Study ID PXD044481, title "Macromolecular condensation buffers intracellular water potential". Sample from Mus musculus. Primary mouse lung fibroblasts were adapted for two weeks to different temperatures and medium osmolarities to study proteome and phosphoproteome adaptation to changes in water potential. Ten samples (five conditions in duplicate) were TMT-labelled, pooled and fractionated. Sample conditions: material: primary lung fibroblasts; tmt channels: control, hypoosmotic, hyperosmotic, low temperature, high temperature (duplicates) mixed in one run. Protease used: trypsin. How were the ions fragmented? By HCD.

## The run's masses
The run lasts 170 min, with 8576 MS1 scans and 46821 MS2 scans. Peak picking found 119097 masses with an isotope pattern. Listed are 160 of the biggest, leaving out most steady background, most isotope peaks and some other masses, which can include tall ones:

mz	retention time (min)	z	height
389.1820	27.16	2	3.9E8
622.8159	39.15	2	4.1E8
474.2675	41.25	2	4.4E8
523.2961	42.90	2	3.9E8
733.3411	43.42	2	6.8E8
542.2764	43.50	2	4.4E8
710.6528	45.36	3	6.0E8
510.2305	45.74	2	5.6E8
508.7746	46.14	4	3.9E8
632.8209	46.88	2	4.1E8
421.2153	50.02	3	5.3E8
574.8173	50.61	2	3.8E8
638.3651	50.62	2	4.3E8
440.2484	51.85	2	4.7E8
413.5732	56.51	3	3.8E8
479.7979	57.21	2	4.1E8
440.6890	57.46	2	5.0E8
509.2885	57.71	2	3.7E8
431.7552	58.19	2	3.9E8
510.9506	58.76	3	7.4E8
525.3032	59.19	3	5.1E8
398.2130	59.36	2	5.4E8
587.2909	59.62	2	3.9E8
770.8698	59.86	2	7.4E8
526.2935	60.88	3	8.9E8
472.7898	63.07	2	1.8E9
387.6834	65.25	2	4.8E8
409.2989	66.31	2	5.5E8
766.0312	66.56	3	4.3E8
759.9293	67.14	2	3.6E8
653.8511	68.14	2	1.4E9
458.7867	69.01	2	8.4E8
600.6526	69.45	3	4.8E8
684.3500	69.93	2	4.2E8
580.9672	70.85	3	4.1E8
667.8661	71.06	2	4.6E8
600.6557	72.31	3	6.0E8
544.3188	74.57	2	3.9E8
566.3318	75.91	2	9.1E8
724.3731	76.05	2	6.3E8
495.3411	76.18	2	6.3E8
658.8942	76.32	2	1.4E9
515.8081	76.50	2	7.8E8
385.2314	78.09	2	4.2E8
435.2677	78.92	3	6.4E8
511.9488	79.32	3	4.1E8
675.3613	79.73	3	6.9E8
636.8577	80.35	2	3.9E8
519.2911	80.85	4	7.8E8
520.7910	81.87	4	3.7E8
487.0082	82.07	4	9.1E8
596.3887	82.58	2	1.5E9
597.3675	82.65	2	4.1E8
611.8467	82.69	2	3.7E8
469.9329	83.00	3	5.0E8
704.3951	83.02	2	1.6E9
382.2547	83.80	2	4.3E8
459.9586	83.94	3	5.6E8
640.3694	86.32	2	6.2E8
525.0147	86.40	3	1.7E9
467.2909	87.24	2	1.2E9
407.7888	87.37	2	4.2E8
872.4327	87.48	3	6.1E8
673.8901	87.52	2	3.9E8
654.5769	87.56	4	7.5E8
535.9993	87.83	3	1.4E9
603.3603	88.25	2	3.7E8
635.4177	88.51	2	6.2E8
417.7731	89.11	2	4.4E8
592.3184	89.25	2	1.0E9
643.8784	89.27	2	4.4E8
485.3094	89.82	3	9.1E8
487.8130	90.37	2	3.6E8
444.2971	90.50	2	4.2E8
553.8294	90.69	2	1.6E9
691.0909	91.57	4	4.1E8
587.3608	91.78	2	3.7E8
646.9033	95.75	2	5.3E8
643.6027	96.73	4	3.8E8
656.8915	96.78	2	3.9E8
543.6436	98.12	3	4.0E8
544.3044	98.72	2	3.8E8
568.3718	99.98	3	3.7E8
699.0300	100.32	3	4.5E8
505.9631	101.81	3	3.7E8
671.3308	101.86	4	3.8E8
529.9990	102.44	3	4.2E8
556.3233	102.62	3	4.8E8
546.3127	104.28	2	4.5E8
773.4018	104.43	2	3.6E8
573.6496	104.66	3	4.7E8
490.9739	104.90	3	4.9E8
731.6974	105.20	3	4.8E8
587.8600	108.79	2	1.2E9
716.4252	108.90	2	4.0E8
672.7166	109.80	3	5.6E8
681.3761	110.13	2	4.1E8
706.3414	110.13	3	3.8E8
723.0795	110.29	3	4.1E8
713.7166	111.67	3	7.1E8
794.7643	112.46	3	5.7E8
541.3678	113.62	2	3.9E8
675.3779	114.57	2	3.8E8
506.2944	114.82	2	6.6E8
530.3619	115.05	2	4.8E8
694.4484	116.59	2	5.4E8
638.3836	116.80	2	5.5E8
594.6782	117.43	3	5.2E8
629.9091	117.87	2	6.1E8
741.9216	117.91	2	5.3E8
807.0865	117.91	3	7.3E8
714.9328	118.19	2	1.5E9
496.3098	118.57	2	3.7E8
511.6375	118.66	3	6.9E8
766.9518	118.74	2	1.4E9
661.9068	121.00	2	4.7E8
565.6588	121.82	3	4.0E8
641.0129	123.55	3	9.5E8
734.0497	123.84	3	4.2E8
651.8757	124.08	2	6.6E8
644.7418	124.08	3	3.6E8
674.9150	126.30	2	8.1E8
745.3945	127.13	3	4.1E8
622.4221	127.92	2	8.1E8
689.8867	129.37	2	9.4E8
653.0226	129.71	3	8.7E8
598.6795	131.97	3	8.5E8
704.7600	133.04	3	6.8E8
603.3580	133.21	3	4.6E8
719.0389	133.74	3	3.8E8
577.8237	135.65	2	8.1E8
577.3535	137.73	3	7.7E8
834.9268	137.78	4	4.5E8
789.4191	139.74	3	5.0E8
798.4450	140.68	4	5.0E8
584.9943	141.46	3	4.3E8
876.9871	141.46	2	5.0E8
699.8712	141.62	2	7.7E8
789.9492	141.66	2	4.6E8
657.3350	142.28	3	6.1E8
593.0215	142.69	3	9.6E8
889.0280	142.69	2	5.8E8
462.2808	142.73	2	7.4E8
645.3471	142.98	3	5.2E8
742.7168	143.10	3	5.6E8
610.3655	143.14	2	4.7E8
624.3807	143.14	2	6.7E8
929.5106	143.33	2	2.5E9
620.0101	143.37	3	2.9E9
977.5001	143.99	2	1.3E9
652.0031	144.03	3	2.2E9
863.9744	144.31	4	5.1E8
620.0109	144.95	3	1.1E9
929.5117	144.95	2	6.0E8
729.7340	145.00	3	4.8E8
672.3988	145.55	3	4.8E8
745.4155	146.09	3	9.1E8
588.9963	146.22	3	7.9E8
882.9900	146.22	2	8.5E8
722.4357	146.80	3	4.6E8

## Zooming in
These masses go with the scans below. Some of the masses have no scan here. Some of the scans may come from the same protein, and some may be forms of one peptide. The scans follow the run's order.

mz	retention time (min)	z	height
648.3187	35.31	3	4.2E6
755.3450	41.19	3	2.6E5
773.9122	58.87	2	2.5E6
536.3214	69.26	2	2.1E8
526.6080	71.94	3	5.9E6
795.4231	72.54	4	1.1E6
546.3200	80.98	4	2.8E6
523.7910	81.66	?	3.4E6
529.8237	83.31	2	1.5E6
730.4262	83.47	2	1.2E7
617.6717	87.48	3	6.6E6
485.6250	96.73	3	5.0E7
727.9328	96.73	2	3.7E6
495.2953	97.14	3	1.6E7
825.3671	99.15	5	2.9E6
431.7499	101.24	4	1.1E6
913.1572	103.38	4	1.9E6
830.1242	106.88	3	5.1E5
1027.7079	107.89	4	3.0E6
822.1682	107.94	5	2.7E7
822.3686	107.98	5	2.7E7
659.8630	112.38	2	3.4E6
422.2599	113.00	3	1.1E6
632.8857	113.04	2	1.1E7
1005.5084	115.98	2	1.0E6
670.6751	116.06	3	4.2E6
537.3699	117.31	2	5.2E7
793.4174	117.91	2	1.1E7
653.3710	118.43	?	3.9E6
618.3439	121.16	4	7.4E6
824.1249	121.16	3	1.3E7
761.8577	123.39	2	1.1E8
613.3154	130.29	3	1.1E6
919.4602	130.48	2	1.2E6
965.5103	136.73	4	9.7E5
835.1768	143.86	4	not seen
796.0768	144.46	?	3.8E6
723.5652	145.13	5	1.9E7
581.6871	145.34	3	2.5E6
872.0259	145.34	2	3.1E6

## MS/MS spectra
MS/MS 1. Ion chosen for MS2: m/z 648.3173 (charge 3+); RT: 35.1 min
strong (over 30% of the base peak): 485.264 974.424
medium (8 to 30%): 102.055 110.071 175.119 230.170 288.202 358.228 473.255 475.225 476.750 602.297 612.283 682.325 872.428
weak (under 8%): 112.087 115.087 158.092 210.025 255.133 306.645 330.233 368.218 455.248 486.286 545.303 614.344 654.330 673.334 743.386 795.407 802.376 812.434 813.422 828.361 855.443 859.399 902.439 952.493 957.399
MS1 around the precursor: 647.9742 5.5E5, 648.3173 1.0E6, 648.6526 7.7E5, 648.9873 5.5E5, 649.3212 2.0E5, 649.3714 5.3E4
ID: [TMT6plex]-QDEAEGDPGNRQELR, near certain, 99%
Annotation: y8++ = 485.264, b7 = 974.424, y1 = 175.119, y2 = 288.202, y8-NH3++ = 476.750, PGNRQE internal = 682.325, b1 = 358.228, b2 = 473.255, Imm-E = 102.055, intact tag = 230.170, b3 = 602.297, y7-NH3 = 855.443, b4 = 673.334, b5 = 802.376, a1 = 330.233, y1-NH3 = 158.092, Imm-R-NH3 = 112.087, y8-NH3 = 952.493, b2-H2O = 455.248, b6 = 859.399, b7-NH3 = 957.399, y4 = 545.303
Probably mixed in: [TMT6plex]-QQQEELETDHGAGDR [z=3] - y5 = 475.225, b2 = 486.286, y6 = 612.283, b3 = 614.344, b4 = 743.386, y8 = 828.361, b5 = 872.428

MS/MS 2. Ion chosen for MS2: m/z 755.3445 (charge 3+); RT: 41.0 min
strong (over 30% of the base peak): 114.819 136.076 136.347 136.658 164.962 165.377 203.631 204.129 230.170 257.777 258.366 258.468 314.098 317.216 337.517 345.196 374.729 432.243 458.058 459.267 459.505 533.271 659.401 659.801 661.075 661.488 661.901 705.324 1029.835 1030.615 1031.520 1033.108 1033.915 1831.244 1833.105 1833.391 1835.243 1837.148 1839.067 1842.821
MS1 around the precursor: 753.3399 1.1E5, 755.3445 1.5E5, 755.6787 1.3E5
ID: [TMT6plex]-DASSDSEYDSDDDRTK[TMT6plex], very likely, 90%
Annotation: intact tag = 230.170, y4++ = 374.729, Imm-Y = 136.076, y3++ = 317.216, y7++ = 533.271, b5 = 705.324, b1 = 345.196, y5++ = 432.243

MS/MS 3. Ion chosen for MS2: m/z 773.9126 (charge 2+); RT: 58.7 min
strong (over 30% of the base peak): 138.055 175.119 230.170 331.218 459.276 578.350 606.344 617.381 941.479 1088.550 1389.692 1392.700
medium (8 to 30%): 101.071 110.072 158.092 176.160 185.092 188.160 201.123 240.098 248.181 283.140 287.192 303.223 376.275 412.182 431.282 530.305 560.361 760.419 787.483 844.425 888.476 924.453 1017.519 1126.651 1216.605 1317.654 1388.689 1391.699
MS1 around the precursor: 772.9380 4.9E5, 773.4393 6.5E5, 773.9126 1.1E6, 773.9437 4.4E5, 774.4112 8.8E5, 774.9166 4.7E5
ID: [TMT6plex]-TQFPGQEQQVR, near certain, 99%
Annotation: intact tag = 230.170, y8 = 941.479, b2 = 459.276, b3 = 606.344, y1 = 175.119, b1 = 331.218, a3 = 578.350, y9 = 1088.550, y4 = 530.305, y10 = 1216.605, a1 = 303.223, y1-NH3 = 158.092, b7 = 1017.519, Imm-Q = 101.071, y8-NH3 = 924.453, PGQE internal = 412.182, b6 = 888.476, PGQ internal = 283.140, a2 = 431.282, b5 = 760.419, y7 = 844.425

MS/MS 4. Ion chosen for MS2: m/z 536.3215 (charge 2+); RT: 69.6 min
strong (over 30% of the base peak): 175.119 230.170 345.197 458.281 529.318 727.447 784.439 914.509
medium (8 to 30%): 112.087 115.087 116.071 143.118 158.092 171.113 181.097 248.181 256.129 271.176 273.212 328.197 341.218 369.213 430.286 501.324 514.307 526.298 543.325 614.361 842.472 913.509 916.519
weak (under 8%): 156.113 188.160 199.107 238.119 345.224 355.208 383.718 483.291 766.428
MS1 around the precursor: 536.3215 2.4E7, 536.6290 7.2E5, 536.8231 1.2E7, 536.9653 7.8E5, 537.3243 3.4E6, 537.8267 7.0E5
ID: [TMT6plex]-DLAPTGIR, near certain, 99%
Annotation: b3 = 529.318, y1 = 175.119, y7 = 727.447, b1 = 345.197, b6 = 784.439, b2 = 458.281, intact tag = 230.170, y1-NH3 = 158.092, y5-NH3 = 526.298, y5 = 543.325, y6 = 614.361, a2 = 430.286, GI-CO internal = 143.118, a3 = 501.324, PTG internal = 256.129, y3-NH3 = 328.197, GI internal = 171.113, PT-H2O internal = 181.097, Imm-R-NH3 = 112.087, y2-NH3 = 271.176, PTGI internal = 369.213, PT internal = 199.107, PTG-H2O internal = 238.119, b6-H2O = 766.428, y3 = 345.224

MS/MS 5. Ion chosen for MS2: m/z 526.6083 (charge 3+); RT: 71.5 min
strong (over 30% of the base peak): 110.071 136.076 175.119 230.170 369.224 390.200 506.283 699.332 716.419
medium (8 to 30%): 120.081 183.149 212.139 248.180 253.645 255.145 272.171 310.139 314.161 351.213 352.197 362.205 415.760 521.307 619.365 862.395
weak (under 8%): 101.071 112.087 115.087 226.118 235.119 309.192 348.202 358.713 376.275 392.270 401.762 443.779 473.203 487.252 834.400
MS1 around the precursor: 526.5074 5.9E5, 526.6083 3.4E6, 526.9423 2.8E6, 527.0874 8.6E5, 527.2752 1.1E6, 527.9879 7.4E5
ID: [TMT6plex]-C[Carbamidomethyl]PPDYPIHPPR, near certain, 99%
Annotation: Imm-Y = 136.076, Imm-H = 110.071, b4 = 699.332, y3 = 369.224, b1 = 390.200, y1 = 175.119, y4 = 506.283, intact tag = 230.170, y6 = 716.419, b5 = 862.395, y4++ = 253.645, y3-NH3 = 352.197, a1 = 362.205, PPD internal = 310.139, y5 = 619.365, y2 = 272.171, y3-H2O = 351.213, y2-NH3 = 255.145, b2 = 487.252, HP internal = 235.119, PPDY internal = 473.203, y6++ = 358.713, PIH internal = 348.202, a5 = 834.400, Imm-R-NH3 = 112.087

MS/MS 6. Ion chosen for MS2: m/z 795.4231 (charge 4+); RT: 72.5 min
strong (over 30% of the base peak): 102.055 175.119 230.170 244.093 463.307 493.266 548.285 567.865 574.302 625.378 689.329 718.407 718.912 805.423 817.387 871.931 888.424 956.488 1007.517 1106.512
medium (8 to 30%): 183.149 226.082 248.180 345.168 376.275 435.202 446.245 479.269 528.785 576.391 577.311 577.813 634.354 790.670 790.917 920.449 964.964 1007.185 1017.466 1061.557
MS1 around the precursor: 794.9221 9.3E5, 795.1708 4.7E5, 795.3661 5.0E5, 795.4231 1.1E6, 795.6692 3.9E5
ID: [TMT6plex]-TARPNSEAPLSGSEDADDSNK[TMT6plex]LSK[TMT6plex] via the M+2 peak, very likely, 90%
Annotation: intact tag = 230.170, y6++ = 567.865, b7++ = 493.266, y7++ = 625.378, y2 = 463.307, Imm-E = 102.055, y9++ isotope = 718.912, y9++ = 718.407, precursor-NH3++++ isotope = 790.917, y3 = 576.391, precursor-NH3++++ = 790.670, b8++ = 528.785, y1 = 376.275, b9++ isotope = 577.813, b9++ = 577.311

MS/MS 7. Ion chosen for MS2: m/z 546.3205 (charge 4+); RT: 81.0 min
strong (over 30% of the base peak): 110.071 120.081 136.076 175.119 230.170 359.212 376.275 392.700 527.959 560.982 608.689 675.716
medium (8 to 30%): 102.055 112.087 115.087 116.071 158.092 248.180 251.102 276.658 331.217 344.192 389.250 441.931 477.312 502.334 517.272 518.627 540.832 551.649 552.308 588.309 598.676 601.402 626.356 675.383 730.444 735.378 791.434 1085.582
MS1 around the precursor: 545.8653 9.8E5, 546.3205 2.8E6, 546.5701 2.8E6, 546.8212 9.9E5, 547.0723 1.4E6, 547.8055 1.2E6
ID: [TMT6plex]-EPQK[TMT6plex]RPEEEVLTLR, near certain, 99%
Annotation: y1 = 175.119, intact tag = 230.170, y13+++ = 608.689, b9+++ = 527.959, b1 = 359.212, b10+++ = 560.982, y1-NH3 = 158.092, y4 = 502.334, b5-NH3++ = 540.832, b11+++ = 598.676, y9 = 1085.582, y5 = 601.402, a1 = 331.217, Imm-E = 102.055, b9++ = 791.434, y6 = 730.444, Imm-R-NH3 = 112.087, y3 = 389.250, b7+++ = 441.931

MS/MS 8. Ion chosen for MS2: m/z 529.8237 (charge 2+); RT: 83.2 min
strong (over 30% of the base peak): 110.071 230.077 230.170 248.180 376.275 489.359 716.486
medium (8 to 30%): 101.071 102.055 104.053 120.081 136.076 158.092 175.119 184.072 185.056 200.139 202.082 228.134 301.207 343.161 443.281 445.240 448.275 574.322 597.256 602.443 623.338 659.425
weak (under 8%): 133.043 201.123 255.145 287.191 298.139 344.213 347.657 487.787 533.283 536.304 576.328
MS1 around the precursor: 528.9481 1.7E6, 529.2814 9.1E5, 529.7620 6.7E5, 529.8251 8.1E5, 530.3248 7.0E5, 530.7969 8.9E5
ID: NDINLLK[TMT6plex], near certain, 98%
Annotation: intact tag = 230.170, y1 = 376.275, y2 = 489.359, b2 = 230.077, y4 = 716.486, a2 = 202.082, y3 = 602.443, b3 = 343.161

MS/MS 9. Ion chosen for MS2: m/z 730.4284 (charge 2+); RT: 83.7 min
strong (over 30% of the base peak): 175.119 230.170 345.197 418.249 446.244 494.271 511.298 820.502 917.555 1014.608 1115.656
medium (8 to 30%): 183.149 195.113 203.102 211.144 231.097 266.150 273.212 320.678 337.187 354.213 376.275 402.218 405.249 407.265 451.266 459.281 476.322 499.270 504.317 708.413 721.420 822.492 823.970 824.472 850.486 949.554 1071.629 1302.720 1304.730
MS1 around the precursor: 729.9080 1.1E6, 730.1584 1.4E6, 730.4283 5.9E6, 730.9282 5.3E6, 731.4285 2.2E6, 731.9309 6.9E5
ID: [TMT6plex]-DTPPPLVPPAAR, near certain, 99%
Annotation: y10 = 1014.608, b1 = 345.197, intact tag = 230.170, y5 = 511.298, b2 = 446.244, a2 = 418.249, y11 = 1115.656, y9 = 917.555, y5-NH3 = 494.271, y1 = 175.119, y8 = 820.502, b7 = 949.554, b6 = 850.486, y9++ = 459.281, PPPLV internal = 504.317, PPPL internal = 405.249, PL-CO internal = 183.149, PP internal = 195.113, PPLV internal = 407.265, a6 = 822.492, PPA internal = 266.150, PPAA internal = 337.187, PL internal = 211.144, precursor-H2O++ = 721.420

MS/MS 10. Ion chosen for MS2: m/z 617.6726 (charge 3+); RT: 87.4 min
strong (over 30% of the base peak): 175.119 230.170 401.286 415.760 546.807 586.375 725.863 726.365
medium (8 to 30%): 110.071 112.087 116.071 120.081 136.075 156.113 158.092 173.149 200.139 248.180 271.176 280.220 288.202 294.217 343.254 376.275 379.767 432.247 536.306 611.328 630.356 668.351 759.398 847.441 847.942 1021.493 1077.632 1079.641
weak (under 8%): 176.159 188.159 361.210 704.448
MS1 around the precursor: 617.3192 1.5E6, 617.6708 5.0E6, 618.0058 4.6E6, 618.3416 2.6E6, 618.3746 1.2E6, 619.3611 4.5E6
ID: [TMT6plex]-K[TMT6plex]QDFDENDILR, near certain, 99%
Annotation: y1 = 175.119, intact tag = 230.170, b8++ isotope = 726.365, b3++ = 415.760, b8++ = 725.863, y3 = 401.286, b5++ = 546.807, y6 = 759.398, y1-NH3 = 158.092, y8 = 1021.493, b6++ = 611.328, y2-NH3 = 271.176, Imm-F = 120.081, y5 = 630.356, b7++ = 668.351, y2 = 288.202, b1++ = 294.217, Imm-R-NH3 = 112.087

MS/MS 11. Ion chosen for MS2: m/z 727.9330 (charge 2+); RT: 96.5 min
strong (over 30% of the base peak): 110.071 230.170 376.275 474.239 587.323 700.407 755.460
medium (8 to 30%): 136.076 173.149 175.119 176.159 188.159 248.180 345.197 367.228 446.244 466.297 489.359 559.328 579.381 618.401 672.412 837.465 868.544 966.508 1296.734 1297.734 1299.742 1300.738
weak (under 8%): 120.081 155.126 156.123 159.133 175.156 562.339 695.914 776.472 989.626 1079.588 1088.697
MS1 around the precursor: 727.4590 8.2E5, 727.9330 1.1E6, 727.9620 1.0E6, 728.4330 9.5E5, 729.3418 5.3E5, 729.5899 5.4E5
ID: [TMT6plex]-DELIHELK[TMT6plex], near certain, 99%
Annotation: intact tag = 230.170, b3 = 587.323, y1 = 376.275, y4 = 755.460, b2 = 474.239, b4 = 700.407, Imm-H = 110.071, y2 = 489.359, y3 = 618.401, b1 = 345.197, b6 = 966.508, b5 = 837.465, y5 = 868.544, a3 = 559.328, a2 = 446.244, a4 = 672.412, b7 = 1079.588

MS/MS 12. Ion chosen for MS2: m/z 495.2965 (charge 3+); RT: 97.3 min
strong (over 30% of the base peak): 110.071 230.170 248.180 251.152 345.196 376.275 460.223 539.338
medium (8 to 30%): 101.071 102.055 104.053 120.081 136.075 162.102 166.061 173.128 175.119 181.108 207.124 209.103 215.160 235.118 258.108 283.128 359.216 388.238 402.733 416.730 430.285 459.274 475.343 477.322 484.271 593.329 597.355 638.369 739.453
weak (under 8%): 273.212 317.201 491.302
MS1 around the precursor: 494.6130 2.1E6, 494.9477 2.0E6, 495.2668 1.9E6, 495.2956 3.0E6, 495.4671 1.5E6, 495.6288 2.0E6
ID: [TMT6plex]-RDIMSIYK[TMT6plex], near certain, 98%
Annotation: y1 = 376.275, intact tag = 230.170, y2 = 539.338, b2++ = 251.152, Imm-Y = 136.075, b5++ = 416.730, b2-NH3 = 484.271, b3-NH3 = 597.355, Imm-M = 104.053, y4 = 739.453

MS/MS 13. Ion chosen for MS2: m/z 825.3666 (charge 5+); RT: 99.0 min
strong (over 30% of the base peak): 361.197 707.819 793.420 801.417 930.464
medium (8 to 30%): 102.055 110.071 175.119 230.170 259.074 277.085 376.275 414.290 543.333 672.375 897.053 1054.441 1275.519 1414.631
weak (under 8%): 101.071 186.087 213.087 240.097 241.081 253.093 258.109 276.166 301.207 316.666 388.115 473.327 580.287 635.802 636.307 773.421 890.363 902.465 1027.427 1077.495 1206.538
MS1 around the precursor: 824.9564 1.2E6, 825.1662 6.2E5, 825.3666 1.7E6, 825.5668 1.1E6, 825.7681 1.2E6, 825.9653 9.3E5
ID: [TMT6plex]-ALEEEEM[Oxidation]EQVGQAEHLEEEHDPSPEEQDRDWR via the M+1 peak, very likely, 85%
Annotation: y2 = 361.197, y11++ = 707.819, b5 = 801.417, b6 = 930.464, b4 = 672.375, Imm-E = 102.055, b3 = 543.333, Imm-H = 110.071, intact tag = 230.170, EM[Oxidation] internal = 277.085, b2 = 414.290, y1 = 175.119, y11 = 1414.631, EM[Oxidation]-H2O internal = 259.074, y22+++ = 897.053, EQ-H2O internal = 240.097, Imm-Q = 101.071, a5 = 773.421, b1 = 301.207, b7 = 1077.495, y4++ = 316.666, GQ internal = 186.087, HD internal = 253.093, DP internal = 213.087, y16++ = 1027.427, EQ internal = 258.109, a6 = 902.465, b8 = 1206.538

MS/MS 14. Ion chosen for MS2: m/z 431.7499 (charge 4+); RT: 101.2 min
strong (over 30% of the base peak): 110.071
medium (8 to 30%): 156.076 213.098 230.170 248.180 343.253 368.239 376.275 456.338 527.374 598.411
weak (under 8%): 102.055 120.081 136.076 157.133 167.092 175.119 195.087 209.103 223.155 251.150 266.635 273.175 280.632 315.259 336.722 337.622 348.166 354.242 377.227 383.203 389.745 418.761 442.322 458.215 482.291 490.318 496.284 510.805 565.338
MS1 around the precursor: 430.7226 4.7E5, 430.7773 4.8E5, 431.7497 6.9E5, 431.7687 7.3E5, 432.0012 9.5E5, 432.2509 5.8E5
ID: [TMT6plex]-IIAAHEVGHALGLGH, near certain, 99%
Annotation: Imm-H = 110.071, y1 = 156.076, y2 = 213.098, b4 = 598.411, intact tag = 230.170, b3 = 527.374, b5++ = 368.239, b2 = 456.338, b1 = 343.253, b8++ = 510.805, y4 = 383.203, y2-H2O = 195.087, Imm-E = 102.055, a1 = 315.259, y5 = 496.284, AH internal = 209.103, b7++ = 482.291

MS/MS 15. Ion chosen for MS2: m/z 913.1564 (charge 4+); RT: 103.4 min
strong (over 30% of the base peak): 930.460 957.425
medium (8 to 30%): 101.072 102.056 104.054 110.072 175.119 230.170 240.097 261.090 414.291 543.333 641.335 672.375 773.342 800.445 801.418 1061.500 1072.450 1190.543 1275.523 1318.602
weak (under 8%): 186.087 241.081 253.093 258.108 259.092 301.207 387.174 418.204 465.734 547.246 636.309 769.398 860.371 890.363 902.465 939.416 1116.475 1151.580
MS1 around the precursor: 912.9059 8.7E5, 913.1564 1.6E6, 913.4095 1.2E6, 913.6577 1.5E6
ID: [TMT6plex]-ALEEEEMEQVGQAEHLEEEHDPSPEEQDR via the M+1 peak, near certain, 99%
Annotation: y8 = 957.425, b6 = 930.460, b5 = 801.418, Imm-H = 110.072, Imm-E = 102.056, y1 = 175.119, Imm-M = 104.054, b4 = 672.375, b7 = 1061.500, b8 = 1190.543, y6 = 773.342, b3 = 543.333, Imm-Q = 101.072, intact tag = 230.170, EQ-H2O internal = 240.097, EM internal = 261.090, b2 = 414.291, b9 = 1318.602, y9 = 1072.450, a6 = 902.465, y4 = 547.246, y3 = 418.204, EE internal = 259.092, y19++ = 1116.475, b1 = 301.207, HD internal = 253.093, y6++ = 387.174, EQ internal = 258.108, y8-H2O = 939.416, EE-H2O internal = 241.081, y7 = 860.371, GQ internal = 186.087

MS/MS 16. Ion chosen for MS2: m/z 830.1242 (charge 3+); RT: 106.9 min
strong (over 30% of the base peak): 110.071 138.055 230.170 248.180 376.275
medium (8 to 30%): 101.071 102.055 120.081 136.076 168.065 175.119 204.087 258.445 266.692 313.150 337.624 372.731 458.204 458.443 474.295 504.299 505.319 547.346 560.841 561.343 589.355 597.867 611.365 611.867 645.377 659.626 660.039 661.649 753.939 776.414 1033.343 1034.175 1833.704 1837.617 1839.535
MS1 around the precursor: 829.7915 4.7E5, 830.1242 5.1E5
ID: [TMT6plex]-YK[TMT6plex]EQLTPSQLM[Oxidation]GMEK[TMT6plex] via the M+2 peak, toss-up, 50% / [TMT6plex]-YK[TMT6plex]EQLTPSQLMGM[Oxidation]EK[TMT6plex] via the M+2 peak, long shot, 20% / [TMT6plex]-YK[TMT6plex]EQLTP[Oxidation]SQLMGMEK[TMT6plex] via the M+2 peak, long shot, 5%
The doubt is over which residue is modified.
Annotation for the first candidate: intact tag = 230.170, y1 = 376.275, b6++ isotope = 611.867, b4++ = 504.299, b6++ = 611.365, y5-CH4SO = 776.414, Imm-Y = 136.076, b5++ isotope = 561.343, b5++ = 560.841, Imm-Q = 101.071, y2 = 505.319, Imm-E = 102.055

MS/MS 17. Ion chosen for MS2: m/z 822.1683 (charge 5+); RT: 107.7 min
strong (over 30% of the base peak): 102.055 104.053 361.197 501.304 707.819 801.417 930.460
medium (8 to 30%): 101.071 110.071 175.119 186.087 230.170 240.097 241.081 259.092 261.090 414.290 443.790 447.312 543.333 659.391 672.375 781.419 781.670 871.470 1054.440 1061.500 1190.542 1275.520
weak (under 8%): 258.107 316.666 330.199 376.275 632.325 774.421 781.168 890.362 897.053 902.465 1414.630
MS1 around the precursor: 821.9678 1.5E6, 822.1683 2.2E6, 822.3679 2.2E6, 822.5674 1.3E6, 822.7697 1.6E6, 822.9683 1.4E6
ID: [TMT6plex]-ALEEEEMEQVGQAEHLEEEHDPSPEEQDRDWR via the M+1 peak, very likely, 90%
Annotation: y2 = 361.197, y11++ = 707.819, b6 = 930.460, Imm-E = 102.055, b5 = 801.417, Imm-M = 104.053, b4 = 672.375, Imm-H = 110.071, b3 = 543.333, b7 = 1061.500, intact tag = 230.170, Imm-Q = 101.071, EM internal = 261.090, EQ-H2O internal = 240.097, b2 = 414.290, y1 = 175.119, b8 = 1190.542, EE internal = 259.092, GQ internal = 186.087, EE-H2O internal = 241.081, EQ internal = 258.107, y11 = 1414.630, a6 = 902.465, y4++ = 316.666, y22+++ = 897.053, y4 = 632.325

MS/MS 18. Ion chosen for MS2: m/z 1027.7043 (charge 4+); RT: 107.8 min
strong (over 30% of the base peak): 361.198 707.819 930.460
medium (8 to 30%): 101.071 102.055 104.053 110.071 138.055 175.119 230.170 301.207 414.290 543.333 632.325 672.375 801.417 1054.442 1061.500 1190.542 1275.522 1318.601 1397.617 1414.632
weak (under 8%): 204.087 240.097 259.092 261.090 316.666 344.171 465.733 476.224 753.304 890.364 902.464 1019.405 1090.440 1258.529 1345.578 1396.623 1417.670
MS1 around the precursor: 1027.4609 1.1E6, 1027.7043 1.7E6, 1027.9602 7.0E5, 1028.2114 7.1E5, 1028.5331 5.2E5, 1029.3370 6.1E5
ID: [TMT6plex]-ALEEEEMEQVGQ[Deamidated]AEHLEEEHDPSPEEQDRDWR via the M+1 peak, likely, 70% / [TMT6plex]-ALEEEEMEQVGQAEHLEEEHDPSPEEQDRDWR via the M+2 peak, long shot, 20%
A deamidated peptide is hard to tell from a heavier isotope of the unmodified one.
Annotation for the first candidate: y2 = 361.198, y11++ = 707.819, b6 = 930.460, Imm-E = 102.055, b5 = 801.417, Imm-M = 104.053, b8 = 1190.542, Imm-H = 110.071, y11 = 1414.632, b7 = 1061.500, b4 = 672.375, y1 = 175.119, b3 = 543.333, b9 = 1318.601, Imm-Q = 101.071, intact tag = 230.170, y4 = 632.325, b1 = 301.207, y11-NH3 = 1397.617, b2 = 414.290, EM internal = 261.090, y22++ = 1345.578, y4++ = 316.666, y11-H2O = 1396.623, EE internal = 259.092, y2-NH3 = 344.171, a6 = 902.464, b10 = 1417.670, y3 = 476.224

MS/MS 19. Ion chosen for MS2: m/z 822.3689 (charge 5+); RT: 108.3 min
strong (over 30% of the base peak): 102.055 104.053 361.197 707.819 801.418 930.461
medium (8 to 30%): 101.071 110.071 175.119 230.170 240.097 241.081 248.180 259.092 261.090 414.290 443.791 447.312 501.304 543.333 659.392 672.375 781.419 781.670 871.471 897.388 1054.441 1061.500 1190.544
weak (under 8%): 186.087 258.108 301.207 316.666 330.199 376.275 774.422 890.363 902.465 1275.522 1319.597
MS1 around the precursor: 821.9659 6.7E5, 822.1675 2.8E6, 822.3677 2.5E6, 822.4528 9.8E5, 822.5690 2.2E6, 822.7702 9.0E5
ID: [TMT6plex]-ALEEEEMEQVGQAEHLEEEHDPSPEEQDRDWR via the M+2 peak, very likely, 85%
Annotation: y2 = 361.197, y11++ = 707.819, b6 = 930.461, Imm-E = 102.055, b5 = 801.418, Imm-M = 104.053, b4 = 672.375, Imm-H = 110.071, b3 = 543.333, intact tag = 230.170, b7 = 1061.500, Imm-Q = 101.071, EM internal = 261.090, b2 = 414.290, y1 = 175.119, EQ-H2O internal = 240.097, b8 = 1190.544, EE internal = 259.092, EE-H2O internal = 241.081, y4++ = 316.666, a6 = 902.465, EQ internal = 258.108, GQ internal = 186.087, b1 = 301.207

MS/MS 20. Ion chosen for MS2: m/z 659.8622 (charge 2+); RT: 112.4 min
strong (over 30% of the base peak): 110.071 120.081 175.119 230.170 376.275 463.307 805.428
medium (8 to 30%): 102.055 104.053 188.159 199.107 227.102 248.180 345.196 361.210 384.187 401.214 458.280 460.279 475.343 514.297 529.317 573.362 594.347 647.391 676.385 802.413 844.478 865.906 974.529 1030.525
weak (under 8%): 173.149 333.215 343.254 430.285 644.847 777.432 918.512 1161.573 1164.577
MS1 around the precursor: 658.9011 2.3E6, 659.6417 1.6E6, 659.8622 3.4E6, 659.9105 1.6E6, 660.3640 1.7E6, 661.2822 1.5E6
ID: [TMT6plex]-DLAFEIPER, near certain, 99%
Annotation: intact tag = 230.170, y1 = 175.119, b5 = 805.428, Imm-F = 120.081, b1 = 345.196, b3 = 529.317, y4 = 514.297, y3-NH3 = 384.187, y8 = 974.529, b4 = 676.385, b2 = 458.280, y3 = 401.214, Imm-E = 102.055, b6 = 918.512, a2 = 430.285, a5 = 777.432

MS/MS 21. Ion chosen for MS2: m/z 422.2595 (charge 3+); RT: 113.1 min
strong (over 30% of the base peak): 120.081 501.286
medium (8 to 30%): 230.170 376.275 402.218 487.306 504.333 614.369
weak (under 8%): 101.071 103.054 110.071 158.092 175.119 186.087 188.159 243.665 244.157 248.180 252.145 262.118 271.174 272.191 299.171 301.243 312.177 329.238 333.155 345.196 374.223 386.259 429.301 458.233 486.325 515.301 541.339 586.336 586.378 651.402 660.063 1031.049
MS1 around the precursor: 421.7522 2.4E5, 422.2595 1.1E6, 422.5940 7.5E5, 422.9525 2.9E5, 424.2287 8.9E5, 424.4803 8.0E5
ID: [TMT6plex]-VGDLFQK[TMT6plex], near certain, 99%
Annotation: Imm-F = 120.081, b3 = 501.286, intact tag = 230.170, y1 = 376.275, y2-NH3 = 487.306, y2 = 504.333, b4 = 614.369, Imm-Q = 101.071, b2 = 386.259, b1 = 329.238, a4 = 586.378, y2-NH3++ = 244.157, y2-H2O = 486.325, a1 = 301.243, y3 = 651.402

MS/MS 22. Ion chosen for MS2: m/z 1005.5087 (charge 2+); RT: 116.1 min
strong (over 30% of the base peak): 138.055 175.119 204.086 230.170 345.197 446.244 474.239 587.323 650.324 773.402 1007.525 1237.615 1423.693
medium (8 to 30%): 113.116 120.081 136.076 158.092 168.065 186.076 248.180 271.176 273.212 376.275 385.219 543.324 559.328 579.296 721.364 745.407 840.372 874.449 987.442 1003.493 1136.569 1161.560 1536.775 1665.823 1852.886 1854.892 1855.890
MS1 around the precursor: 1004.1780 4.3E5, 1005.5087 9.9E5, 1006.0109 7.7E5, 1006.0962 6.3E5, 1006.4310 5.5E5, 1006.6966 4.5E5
ID: [TMT6plex]-DELWTEGTYQGVNLR, near certain, 99%
Annotation: intact tag = 230.170, b2 = 474.239, b3 = 587.323, b1 = 345.197, y1 = 175.119, y11 = 1237.615, y9 = 1007.525, a2 = 446.244, y12 = 1423.693, b4 = 773.402, Imm-Y = 136.076, y13 = 1536.775, a3 = 559.328, y14 = 1665.823, a4 = 745.407, b5 = 874.449, b6 = 1003.493, y10 = 1136.569, y1-NH3 = 158.092, y3-NH3 = 385.219, b8 = 1161.560, y2-NH3 = 271.176

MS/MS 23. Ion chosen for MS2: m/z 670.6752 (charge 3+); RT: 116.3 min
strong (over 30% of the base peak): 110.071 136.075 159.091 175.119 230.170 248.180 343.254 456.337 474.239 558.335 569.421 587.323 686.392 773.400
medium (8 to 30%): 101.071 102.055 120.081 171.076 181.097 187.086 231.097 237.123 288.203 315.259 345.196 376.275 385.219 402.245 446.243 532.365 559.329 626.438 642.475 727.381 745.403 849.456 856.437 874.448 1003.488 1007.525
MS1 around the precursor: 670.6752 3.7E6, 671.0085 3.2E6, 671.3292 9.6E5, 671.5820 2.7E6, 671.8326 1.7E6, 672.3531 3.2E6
Same neutral mass as scan 22, at another charge and at about the same time. The peaks in common include that scan's b1, b2, b3, b4, b5, b6, y1 and y9.
ID: [TMT6plex]-DELWTEGTYQGVNLR, near certain, 99%
Annotation: b3 = 587.323, Imm-Y = 136.075, intact tag = 230.170, b2 = 474.239, y5 = 558.335, Imm-W = 159.091, y6 = 686.392, y1 = 175.119, b4 = 773.400, Imm-E = 102.055, y7 = 849.456, b5-H2O = 856.437, y9 = 1007.525, a3 = 559.329, a4 = 745.403, b1 = 345.196, b5 = 874.448, y3 = 402.245, y2 = 288.203, a2 = 446.243, TE internal = 231.097, Imm-Q = 101.071, y3-NH3 = 385.219, b6 = 1003.488

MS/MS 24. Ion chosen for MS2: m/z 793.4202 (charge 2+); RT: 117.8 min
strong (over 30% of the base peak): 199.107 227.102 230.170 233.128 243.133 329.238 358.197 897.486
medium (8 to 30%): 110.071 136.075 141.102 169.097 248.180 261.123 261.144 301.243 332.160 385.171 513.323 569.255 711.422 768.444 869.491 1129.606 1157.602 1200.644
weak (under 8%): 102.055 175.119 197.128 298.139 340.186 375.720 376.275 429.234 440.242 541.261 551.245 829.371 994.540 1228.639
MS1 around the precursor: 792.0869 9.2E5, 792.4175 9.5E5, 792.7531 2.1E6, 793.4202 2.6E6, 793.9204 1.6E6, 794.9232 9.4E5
ID: [TMT6plex]-VPSPTGEPYAPEL, near certain, 99%
Annotation: EP internal = 227.102, y3 = 358.197, PT internal = 199.107, b1 = 329.238, b7 = 897.486, intact tag = 230.170, y2-H2O = 243.133, PY-CO internal = 233.128, a1 = 301.243, PY internal = 261.123, b3 = 513.323, a7 = 869.491, PTGE internal = 385.171, PSPTGE internal = 569.255, b9 = 1157.602, a9 = 1129.606, PYA internal = 332.160, Imm-Y = 136.075, y2 = 261.144, b6 = 768.444, b5 = 711.422, AP internal = 169.097, a10 = 1200.644, AP-CO internal = 141.102, b10 = 1228.639, y3-H2O = 340.186, APE internal = 298.139, y4 = 429.234, Imm-E = 102.055, b8 = 994.540

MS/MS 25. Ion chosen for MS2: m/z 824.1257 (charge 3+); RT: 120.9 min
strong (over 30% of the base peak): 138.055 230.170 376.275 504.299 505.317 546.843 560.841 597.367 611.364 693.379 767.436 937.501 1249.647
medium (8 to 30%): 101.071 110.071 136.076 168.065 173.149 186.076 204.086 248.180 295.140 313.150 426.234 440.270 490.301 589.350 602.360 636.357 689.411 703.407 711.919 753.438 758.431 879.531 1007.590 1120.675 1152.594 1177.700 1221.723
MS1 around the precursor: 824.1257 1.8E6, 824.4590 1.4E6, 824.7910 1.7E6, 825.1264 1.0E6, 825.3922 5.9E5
ID: [TMT6plex]-YK[TMT6plex]EQLTPSQLMGMEK[TMT6plex], near certain, 99%
Annotation: intact tag = 230.170, y4 = 693.379, b4++ = 504.299, b6++ = 611.364, b5++ = 560.841, y1 = 376.275, y9 = 1249.647, b9++ = 767.436, y2 = 505.317, y6 = 937.501, b3++ = 440.270, b6-H2O++ = 602.360, b6 = 1221.723, b5 = 1120.675, b8++ = 703.407, y3 = 636.357, b9-H2O++ = 758.431, b4 = 1007.590, PSQ internal = 313.150, Imm-Q = 101.071, PSQ-H2O internal = 295.140, y8 = 1152.594, b3 = 879.531, Imm-Y = 136.076, PSQL internal = 426.234

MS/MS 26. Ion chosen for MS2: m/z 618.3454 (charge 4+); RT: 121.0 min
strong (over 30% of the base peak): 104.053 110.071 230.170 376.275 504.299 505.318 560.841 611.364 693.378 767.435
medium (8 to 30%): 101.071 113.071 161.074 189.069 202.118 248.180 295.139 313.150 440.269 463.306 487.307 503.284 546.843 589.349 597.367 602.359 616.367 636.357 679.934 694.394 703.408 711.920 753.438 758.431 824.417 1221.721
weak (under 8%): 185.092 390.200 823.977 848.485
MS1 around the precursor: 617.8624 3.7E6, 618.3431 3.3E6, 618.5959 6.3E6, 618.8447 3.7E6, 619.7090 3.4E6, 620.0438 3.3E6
Same neutral mass as scan 25, in a different charge state and at about the same time. The peaks in common include scan 25's b6, b6++, b8++, b9++, y1, y2, y3 and y4.
ID: [TMT6plex]-YK[TMT6plex]EQLTPSQLMGMEK[TMT6plex], near certain, 99%
Annotation: b6++ = 611.364, y4 = 693.378, y1 = 376.275, intact tag = 230.170, y2 = 505.318, b5++ = 560.841, Imm-M = 104.053, b9++ = 767.435, b4++ = 504.299, b8-H2O++ = 694.394, b6-H2O++ = 602.359, Imm-Q = 101.071, b8++ = 703.408, y5 = 824.417, b9-H2O++ = 758.431, PSQ internal = 313.150, y3 = 636.357, PSQ-H2O internal = 295.139, b6 = 1221.721, b3++ = 440.269, MG-CO internal = 161.074, MG internal = 189.069, y2-H2O = 487.307, PS internal = 185.092, b10++ = 823.977

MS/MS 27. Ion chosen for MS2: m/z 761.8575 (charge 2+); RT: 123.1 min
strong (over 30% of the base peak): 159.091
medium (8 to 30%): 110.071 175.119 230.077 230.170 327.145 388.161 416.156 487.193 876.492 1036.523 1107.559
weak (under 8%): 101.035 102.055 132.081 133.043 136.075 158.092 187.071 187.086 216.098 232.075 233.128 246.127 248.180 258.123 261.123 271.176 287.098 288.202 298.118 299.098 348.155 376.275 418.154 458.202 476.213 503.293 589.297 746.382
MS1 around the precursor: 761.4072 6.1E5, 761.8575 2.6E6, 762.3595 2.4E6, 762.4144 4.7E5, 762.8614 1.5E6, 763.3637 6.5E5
ID: unknown

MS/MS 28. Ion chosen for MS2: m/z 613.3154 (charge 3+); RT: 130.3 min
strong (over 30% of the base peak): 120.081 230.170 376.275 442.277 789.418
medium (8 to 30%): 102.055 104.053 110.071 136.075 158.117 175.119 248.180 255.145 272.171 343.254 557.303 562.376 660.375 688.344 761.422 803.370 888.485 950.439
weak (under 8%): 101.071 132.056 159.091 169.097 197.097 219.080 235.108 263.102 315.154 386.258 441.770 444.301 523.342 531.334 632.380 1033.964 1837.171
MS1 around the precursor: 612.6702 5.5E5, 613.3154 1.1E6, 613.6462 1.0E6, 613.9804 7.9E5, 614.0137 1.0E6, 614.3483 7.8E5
ID: [TMT6plex]-LTSEEVFDMDGIPR, very likely, 90%
Annotation: Imm-F = 120.081, b5 = 789.418, intact tag = 230.170, y4 = 442.277, y2 = 272.171, b4 = 660.375, y2-NH3 = 255.145, Imm-E = 102.055, y6 = 688.344, y1 = 175.119, y7 = 803.370, y5 = 557.303, a5 = 761.422, b6 = 888.485, b1 = 343.254, y8 = 950.439, Imm-M = 104.053, b2 = 444.301, FD internal = 263.102, a4 = 632.380, FD-CO internal = 235.108, b3 = 531.334

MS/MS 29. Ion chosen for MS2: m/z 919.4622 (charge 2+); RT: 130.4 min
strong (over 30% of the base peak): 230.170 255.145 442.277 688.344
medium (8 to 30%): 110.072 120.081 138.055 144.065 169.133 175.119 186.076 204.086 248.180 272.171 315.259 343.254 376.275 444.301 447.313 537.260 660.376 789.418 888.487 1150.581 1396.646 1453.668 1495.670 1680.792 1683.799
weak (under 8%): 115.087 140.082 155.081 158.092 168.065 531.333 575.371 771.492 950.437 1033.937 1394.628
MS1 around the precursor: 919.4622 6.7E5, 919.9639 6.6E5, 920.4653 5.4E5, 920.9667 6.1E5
Same neutral mass as scan 28, in a different charge state and at about the same time. Recurring here: scan 28's b4, b5, b6, y1, y2, y4, y6 and y8.
ID: [TMT6plex]-LTSEEVFDMDGIPR, near certain, 99%
Annotation: y4 = 442.277, intact tag = 230.170, y2-NH3 = 255.145, y6 = 688.344, b5 = 789.418, y2 = 272.171, b1 = 343.254, y1 = 175.119, a1 = 315.259, b6 = 888.487, b8 = 1150.581, Imm-F = 120.081, b10 = 1396.646, y13 = 1495.670, b4 = 660.376, b11 = 1453.668, b2 = 444.301, y12 = 1394.628, y8 = 950.437, b3 = 531.333, y1-NH3 = 158.092

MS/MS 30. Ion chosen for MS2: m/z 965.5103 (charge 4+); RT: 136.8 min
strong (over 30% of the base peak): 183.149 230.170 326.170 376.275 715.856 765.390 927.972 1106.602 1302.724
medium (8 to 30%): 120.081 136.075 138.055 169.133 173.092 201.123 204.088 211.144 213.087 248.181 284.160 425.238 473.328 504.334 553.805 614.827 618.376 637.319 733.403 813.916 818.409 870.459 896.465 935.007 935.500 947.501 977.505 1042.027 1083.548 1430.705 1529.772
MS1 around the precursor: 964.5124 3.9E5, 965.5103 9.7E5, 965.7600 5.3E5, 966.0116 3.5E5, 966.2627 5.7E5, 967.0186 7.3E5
ID: [TMT6plex]-RQQENTIESDVPIDVETVTATPVPLYDNQK[TMT6plex] via the M+1 peak, near certain, 99%
Annotation: b10++ = 715.856, b11++ = 765.390, b14++ = 927.972, PID internal = 326.170, y7 = 1106.602, y1 = 376.275, y9 = 1302.724, intact tag = 230.170, PI-CO internal = 183.149, y7++ = 553.805, y3 = 618.376, PI internal = 211.144, y5 = 896.465, b10 = 1430.705, y4 = 733.403, b11 = 1529.772, b16++ = 1042.027, b17-H2O++ = 1083.548, y2 = 504.334, b8++ = 614.827, b13++ = 870.459, b15++ = 977.505, DVPI internal = 425.238, Imm-Y = 136.075, TV internal = 201.123, TA internal = 173.092, b12++ = 813.916

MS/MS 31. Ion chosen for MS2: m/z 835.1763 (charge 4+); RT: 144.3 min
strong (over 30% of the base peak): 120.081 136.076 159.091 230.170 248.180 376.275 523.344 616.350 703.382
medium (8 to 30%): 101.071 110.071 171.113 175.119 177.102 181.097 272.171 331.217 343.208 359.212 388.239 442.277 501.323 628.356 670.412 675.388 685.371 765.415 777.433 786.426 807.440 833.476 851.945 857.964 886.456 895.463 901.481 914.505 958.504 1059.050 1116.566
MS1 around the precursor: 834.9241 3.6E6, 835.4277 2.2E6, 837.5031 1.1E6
ID: [TMT6plex]-ELFTGVPDRPSAAMSWQ[Deamidated]DGQVYFFK[TMT6plex] via the M+2 peak, toss-up, 40% / [TMT6plex]-ELFTGVPDRPSAAMSWQDGQ[Deamidated]VYFFK[TMT6plex] via the M+2 peak, long shot, 35% / [TMT6plex]-ELFTGVPDRPSAAMSWQDGQVYFFK[TMT6plex] via the M+3 peak, long shot, 10%
A deamidated peptide is hard to tell from a heavier isotope of the unmodified one.
Annotation for the first candidate: Imm-F = 120.081, intact tag = 230.170, Imm-Y = 136.076, Imm-W = 159.091, y1 = 376.275, y2 = 523.344, y3 = 670.412, y4 = 833.476, Imm-Q = 101.071, b1 = 359.212, a1 = 331.217, b5 = 777.433

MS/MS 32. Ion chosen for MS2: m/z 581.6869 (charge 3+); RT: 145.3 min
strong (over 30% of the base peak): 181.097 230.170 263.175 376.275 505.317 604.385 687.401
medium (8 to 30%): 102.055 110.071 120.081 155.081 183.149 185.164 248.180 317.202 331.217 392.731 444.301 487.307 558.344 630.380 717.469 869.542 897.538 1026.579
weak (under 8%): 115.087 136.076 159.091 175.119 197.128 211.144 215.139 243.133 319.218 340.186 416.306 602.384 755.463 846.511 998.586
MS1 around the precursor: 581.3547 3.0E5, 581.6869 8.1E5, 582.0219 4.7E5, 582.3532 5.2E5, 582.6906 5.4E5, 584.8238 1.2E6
ID: [TMT6plex]-TIWGPLELVEK[TMT6plex], near certain, 99%
Annotation: b4 = 687.401, y2 = 505.317, y1 = 376.275, y3 = 604.385, intact tag = 230.170, b2 = 444.301, b7 = 1026.579, b3 = 630.380, Imm-E = 102.055, b1 = 331.217, b6 = 897.538, y4 = 717.469, PL-CO internal = 183.149, y2-H2O = 487.307, GP internal = 155.081, a6 = 869.542, LE-CO internal = 215.139, PLE internal = 340.186, a7 = 998.586, PL internal = 211.144, Imm-W = 159.091, y5 = 846.511, LE internal = 243.133, a2 = 416.306, a3 = 602.384

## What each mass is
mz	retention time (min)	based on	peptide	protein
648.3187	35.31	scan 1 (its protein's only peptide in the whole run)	[TMT6plex]-QDEAEGDPGNRQELR	Golim4 (rests on one peptide)
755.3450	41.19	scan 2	[TMT6plex]-DASSDSEYDSDDDRTK[TMT6plex]	Eif5b
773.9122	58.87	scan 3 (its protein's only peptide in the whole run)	[TMT6plex]-TQFPGQEQQVR	Tmub1 (rests on one peptide)
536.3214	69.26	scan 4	[TMT6plex]-DLAPTGIR	Hsd17b10
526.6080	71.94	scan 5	[TMT6plex]-C[Carbamidomethyl]PPDYPIHPPR	Ube2z
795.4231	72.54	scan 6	[TMT6plex]-TARPNSEAPLSGSEDADDSNK[TMT6plex]LSK[TMT6plex] via the M+2 peak	Eif5b
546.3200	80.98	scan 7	[TMT6plex]-EPQK[TMT6plex]RPEEEVLTLR	Eif5b
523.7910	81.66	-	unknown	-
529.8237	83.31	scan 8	NDINLLK[TMT6plex]	Glg1
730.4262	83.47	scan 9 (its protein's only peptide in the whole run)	[TMT6plex]-DTPPPLVPPAAR	Wdr77 (rests on one peptide)
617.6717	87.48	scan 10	[TMT6plex]-K[TMT6plex]QDFDENDILR	Eif5b
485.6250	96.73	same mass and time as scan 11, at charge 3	[TMT6plex]-DELIHELK[TMT6plex]	Eif5b
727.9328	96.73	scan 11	[TMT6plex]-DELIHELK[TMT6plex]	Eif5b
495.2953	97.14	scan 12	[TMT6plex]-RDIMSIYK[TMT6plex]	Ube2z
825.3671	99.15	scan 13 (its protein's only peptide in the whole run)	[TMT6plex]-ALEEEEM[Oxidation]EQVGQAEHLEEEHDPSPEEQDRDWR via the M+1 peak	Golim4 (rests on one peptide)
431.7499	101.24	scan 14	[TMT6plex]-IIAAHEVGHALGLGH	Mmp19
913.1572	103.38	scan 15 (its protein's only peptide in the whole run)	[TMT6plex]-ALEEEEMEQVGQAEHLEEEHDPSPEEQDR via the M+1 peak	Golim4 (rests on one peptide)
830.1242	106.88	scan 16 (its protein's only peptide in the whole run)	[TMT6plex]-YK[TMT6plex]EQLTPSQLM[Oxidation]GMEK[TMT6plex] via the M+2 peak (uncertain)	Tfam, if the peptide is right (rests on one peptide)
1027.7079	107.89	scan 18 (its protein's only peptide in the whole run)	[TMT6plex]-ALEEEEMEQVGQ[Deamidated]AEHLEEEHDPSPEEQDRDWR via the M+1 peak (uncertain)	Golim4 (rests on one peptide)
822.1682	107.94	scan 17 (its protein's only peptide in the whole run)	[TMT6plex]-ALEEEEMEQVGQAEHLEEEHDPSPEEQDRDWR via the M+1 peak	Golim4 (rests on one peptide)
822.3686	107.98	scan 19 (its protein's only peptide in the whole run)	[TMT6plex]-ALEEEEMEQVGQAEHLEEEHDPSPEEQDRDWR via the M+2 peak	Golim4 (rests on one peptide)
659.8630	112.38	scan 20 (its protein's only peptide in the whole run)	[TMT6plex]-DLAFEIPER	Kansl3 (rests on one peptide)
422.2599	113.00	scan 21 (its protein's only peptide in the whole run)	[TMT6plex]-VGDLFQK[TMT6plex]	Bcr (rests on one peptide)
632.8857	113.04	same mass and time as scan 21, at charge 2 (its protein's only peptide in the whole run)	[TMT6plex]-VGDLFQK[TMT6plex]	Bcr (rests on one peptide)
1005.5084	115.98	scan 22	[TMT6plex]-DELWTEGTYQGVNLR	Mmp19
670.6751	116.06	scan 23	[TMT6plex]-DELWTEGTYQGVNLR	Mmp19
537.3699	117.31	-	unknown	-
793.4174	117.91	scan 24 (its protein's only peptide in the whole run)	[TMT6plex]-VPSPTGEPYAPEL	Mfsd5 (rests on one peptide)
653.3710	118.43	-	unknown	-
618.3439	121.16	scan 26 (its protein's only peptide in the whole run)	[TMT6plex]-YK[TMT6plex]EQLTPSQLMGMEK[TMT6plex]	Tfam (rests on one peptide)
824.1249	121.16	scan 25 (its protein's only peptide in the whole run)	[TMT6plex]-YK[TMT6plex]EQLTPSQLMGMEK[TMT6plex]	Tfam (rests on one peptide)
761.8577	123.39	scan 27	unknown	-
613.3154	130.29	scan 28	[TMT6plex]-LTSEEVFDMDGIPR	Ppp3cb
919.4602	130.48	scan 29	[TMT6plex]-LTSEEVFDMDGIPR	Ppp3cb
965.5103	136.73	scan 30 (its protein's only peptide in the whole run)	[TMT6plex]-RQQENTIESDVPIDVETVTATPVPLYDNQK[TMT6plex] via the M+1 peak	Kansl3 (rests on one peptide)
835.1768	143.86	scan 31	[TMT6plex]-ELFTGVPDRPSAAMSWQ[Deamidated]DGQVYFFK[TMT6plex] via the M+2 peak (uncertain)	Mmp19
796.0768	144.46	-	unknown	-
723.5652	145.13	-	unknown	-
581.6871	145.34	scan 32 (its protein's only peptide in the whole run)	[TMT6plex]-TIWGPLELVEK[TMT6plex]	Rufy2 (rests on one peptide)
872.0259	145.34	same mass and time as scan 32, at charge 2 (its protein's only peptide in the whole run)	[TMT6plex]-TIWGPLELVEK[TMT6plex]	Rufy2 (rests on one peptide)

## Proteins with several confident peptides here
- Scans 1, 13, 15, 17, 18 and 19: 3 peptides of Golgi integral membrane protein 4 (Golim4, Q8BXA1). These scans cover residues 306-337 and 476-490 of its 655 residues.
- Scans 2, 6, 7, 10 and 11: 5 peptides of Eukaryotic translation initiation factor 5B (Eif5b, Q05D44). These scans cover residues 50-60, 127-150, 272-285, 582-597 and 957-964 of its 1216 residues.
- Scans 5 and 12: 2 peptides of Ubiquitin-conjugating enzyme E2 Z (Ube2z, Q3UE37). These scans cover residues 108-115 and 156-166 of its 356 residues.
- Scans 14, 22, 23 and 31: 3 peptides of Matrix metalloproteinase-19 (Mmp19, Q9JHI0). These scans cover residues 194-223 and 420-444 of its 527 residues.
- Scans 20 and 30: 2 peptides of KAT8 regulatory NSL complex subunit 3 (Kansl3, A2RSY1). These scans cover residues 66-95 and 501-509 of its 903 residues.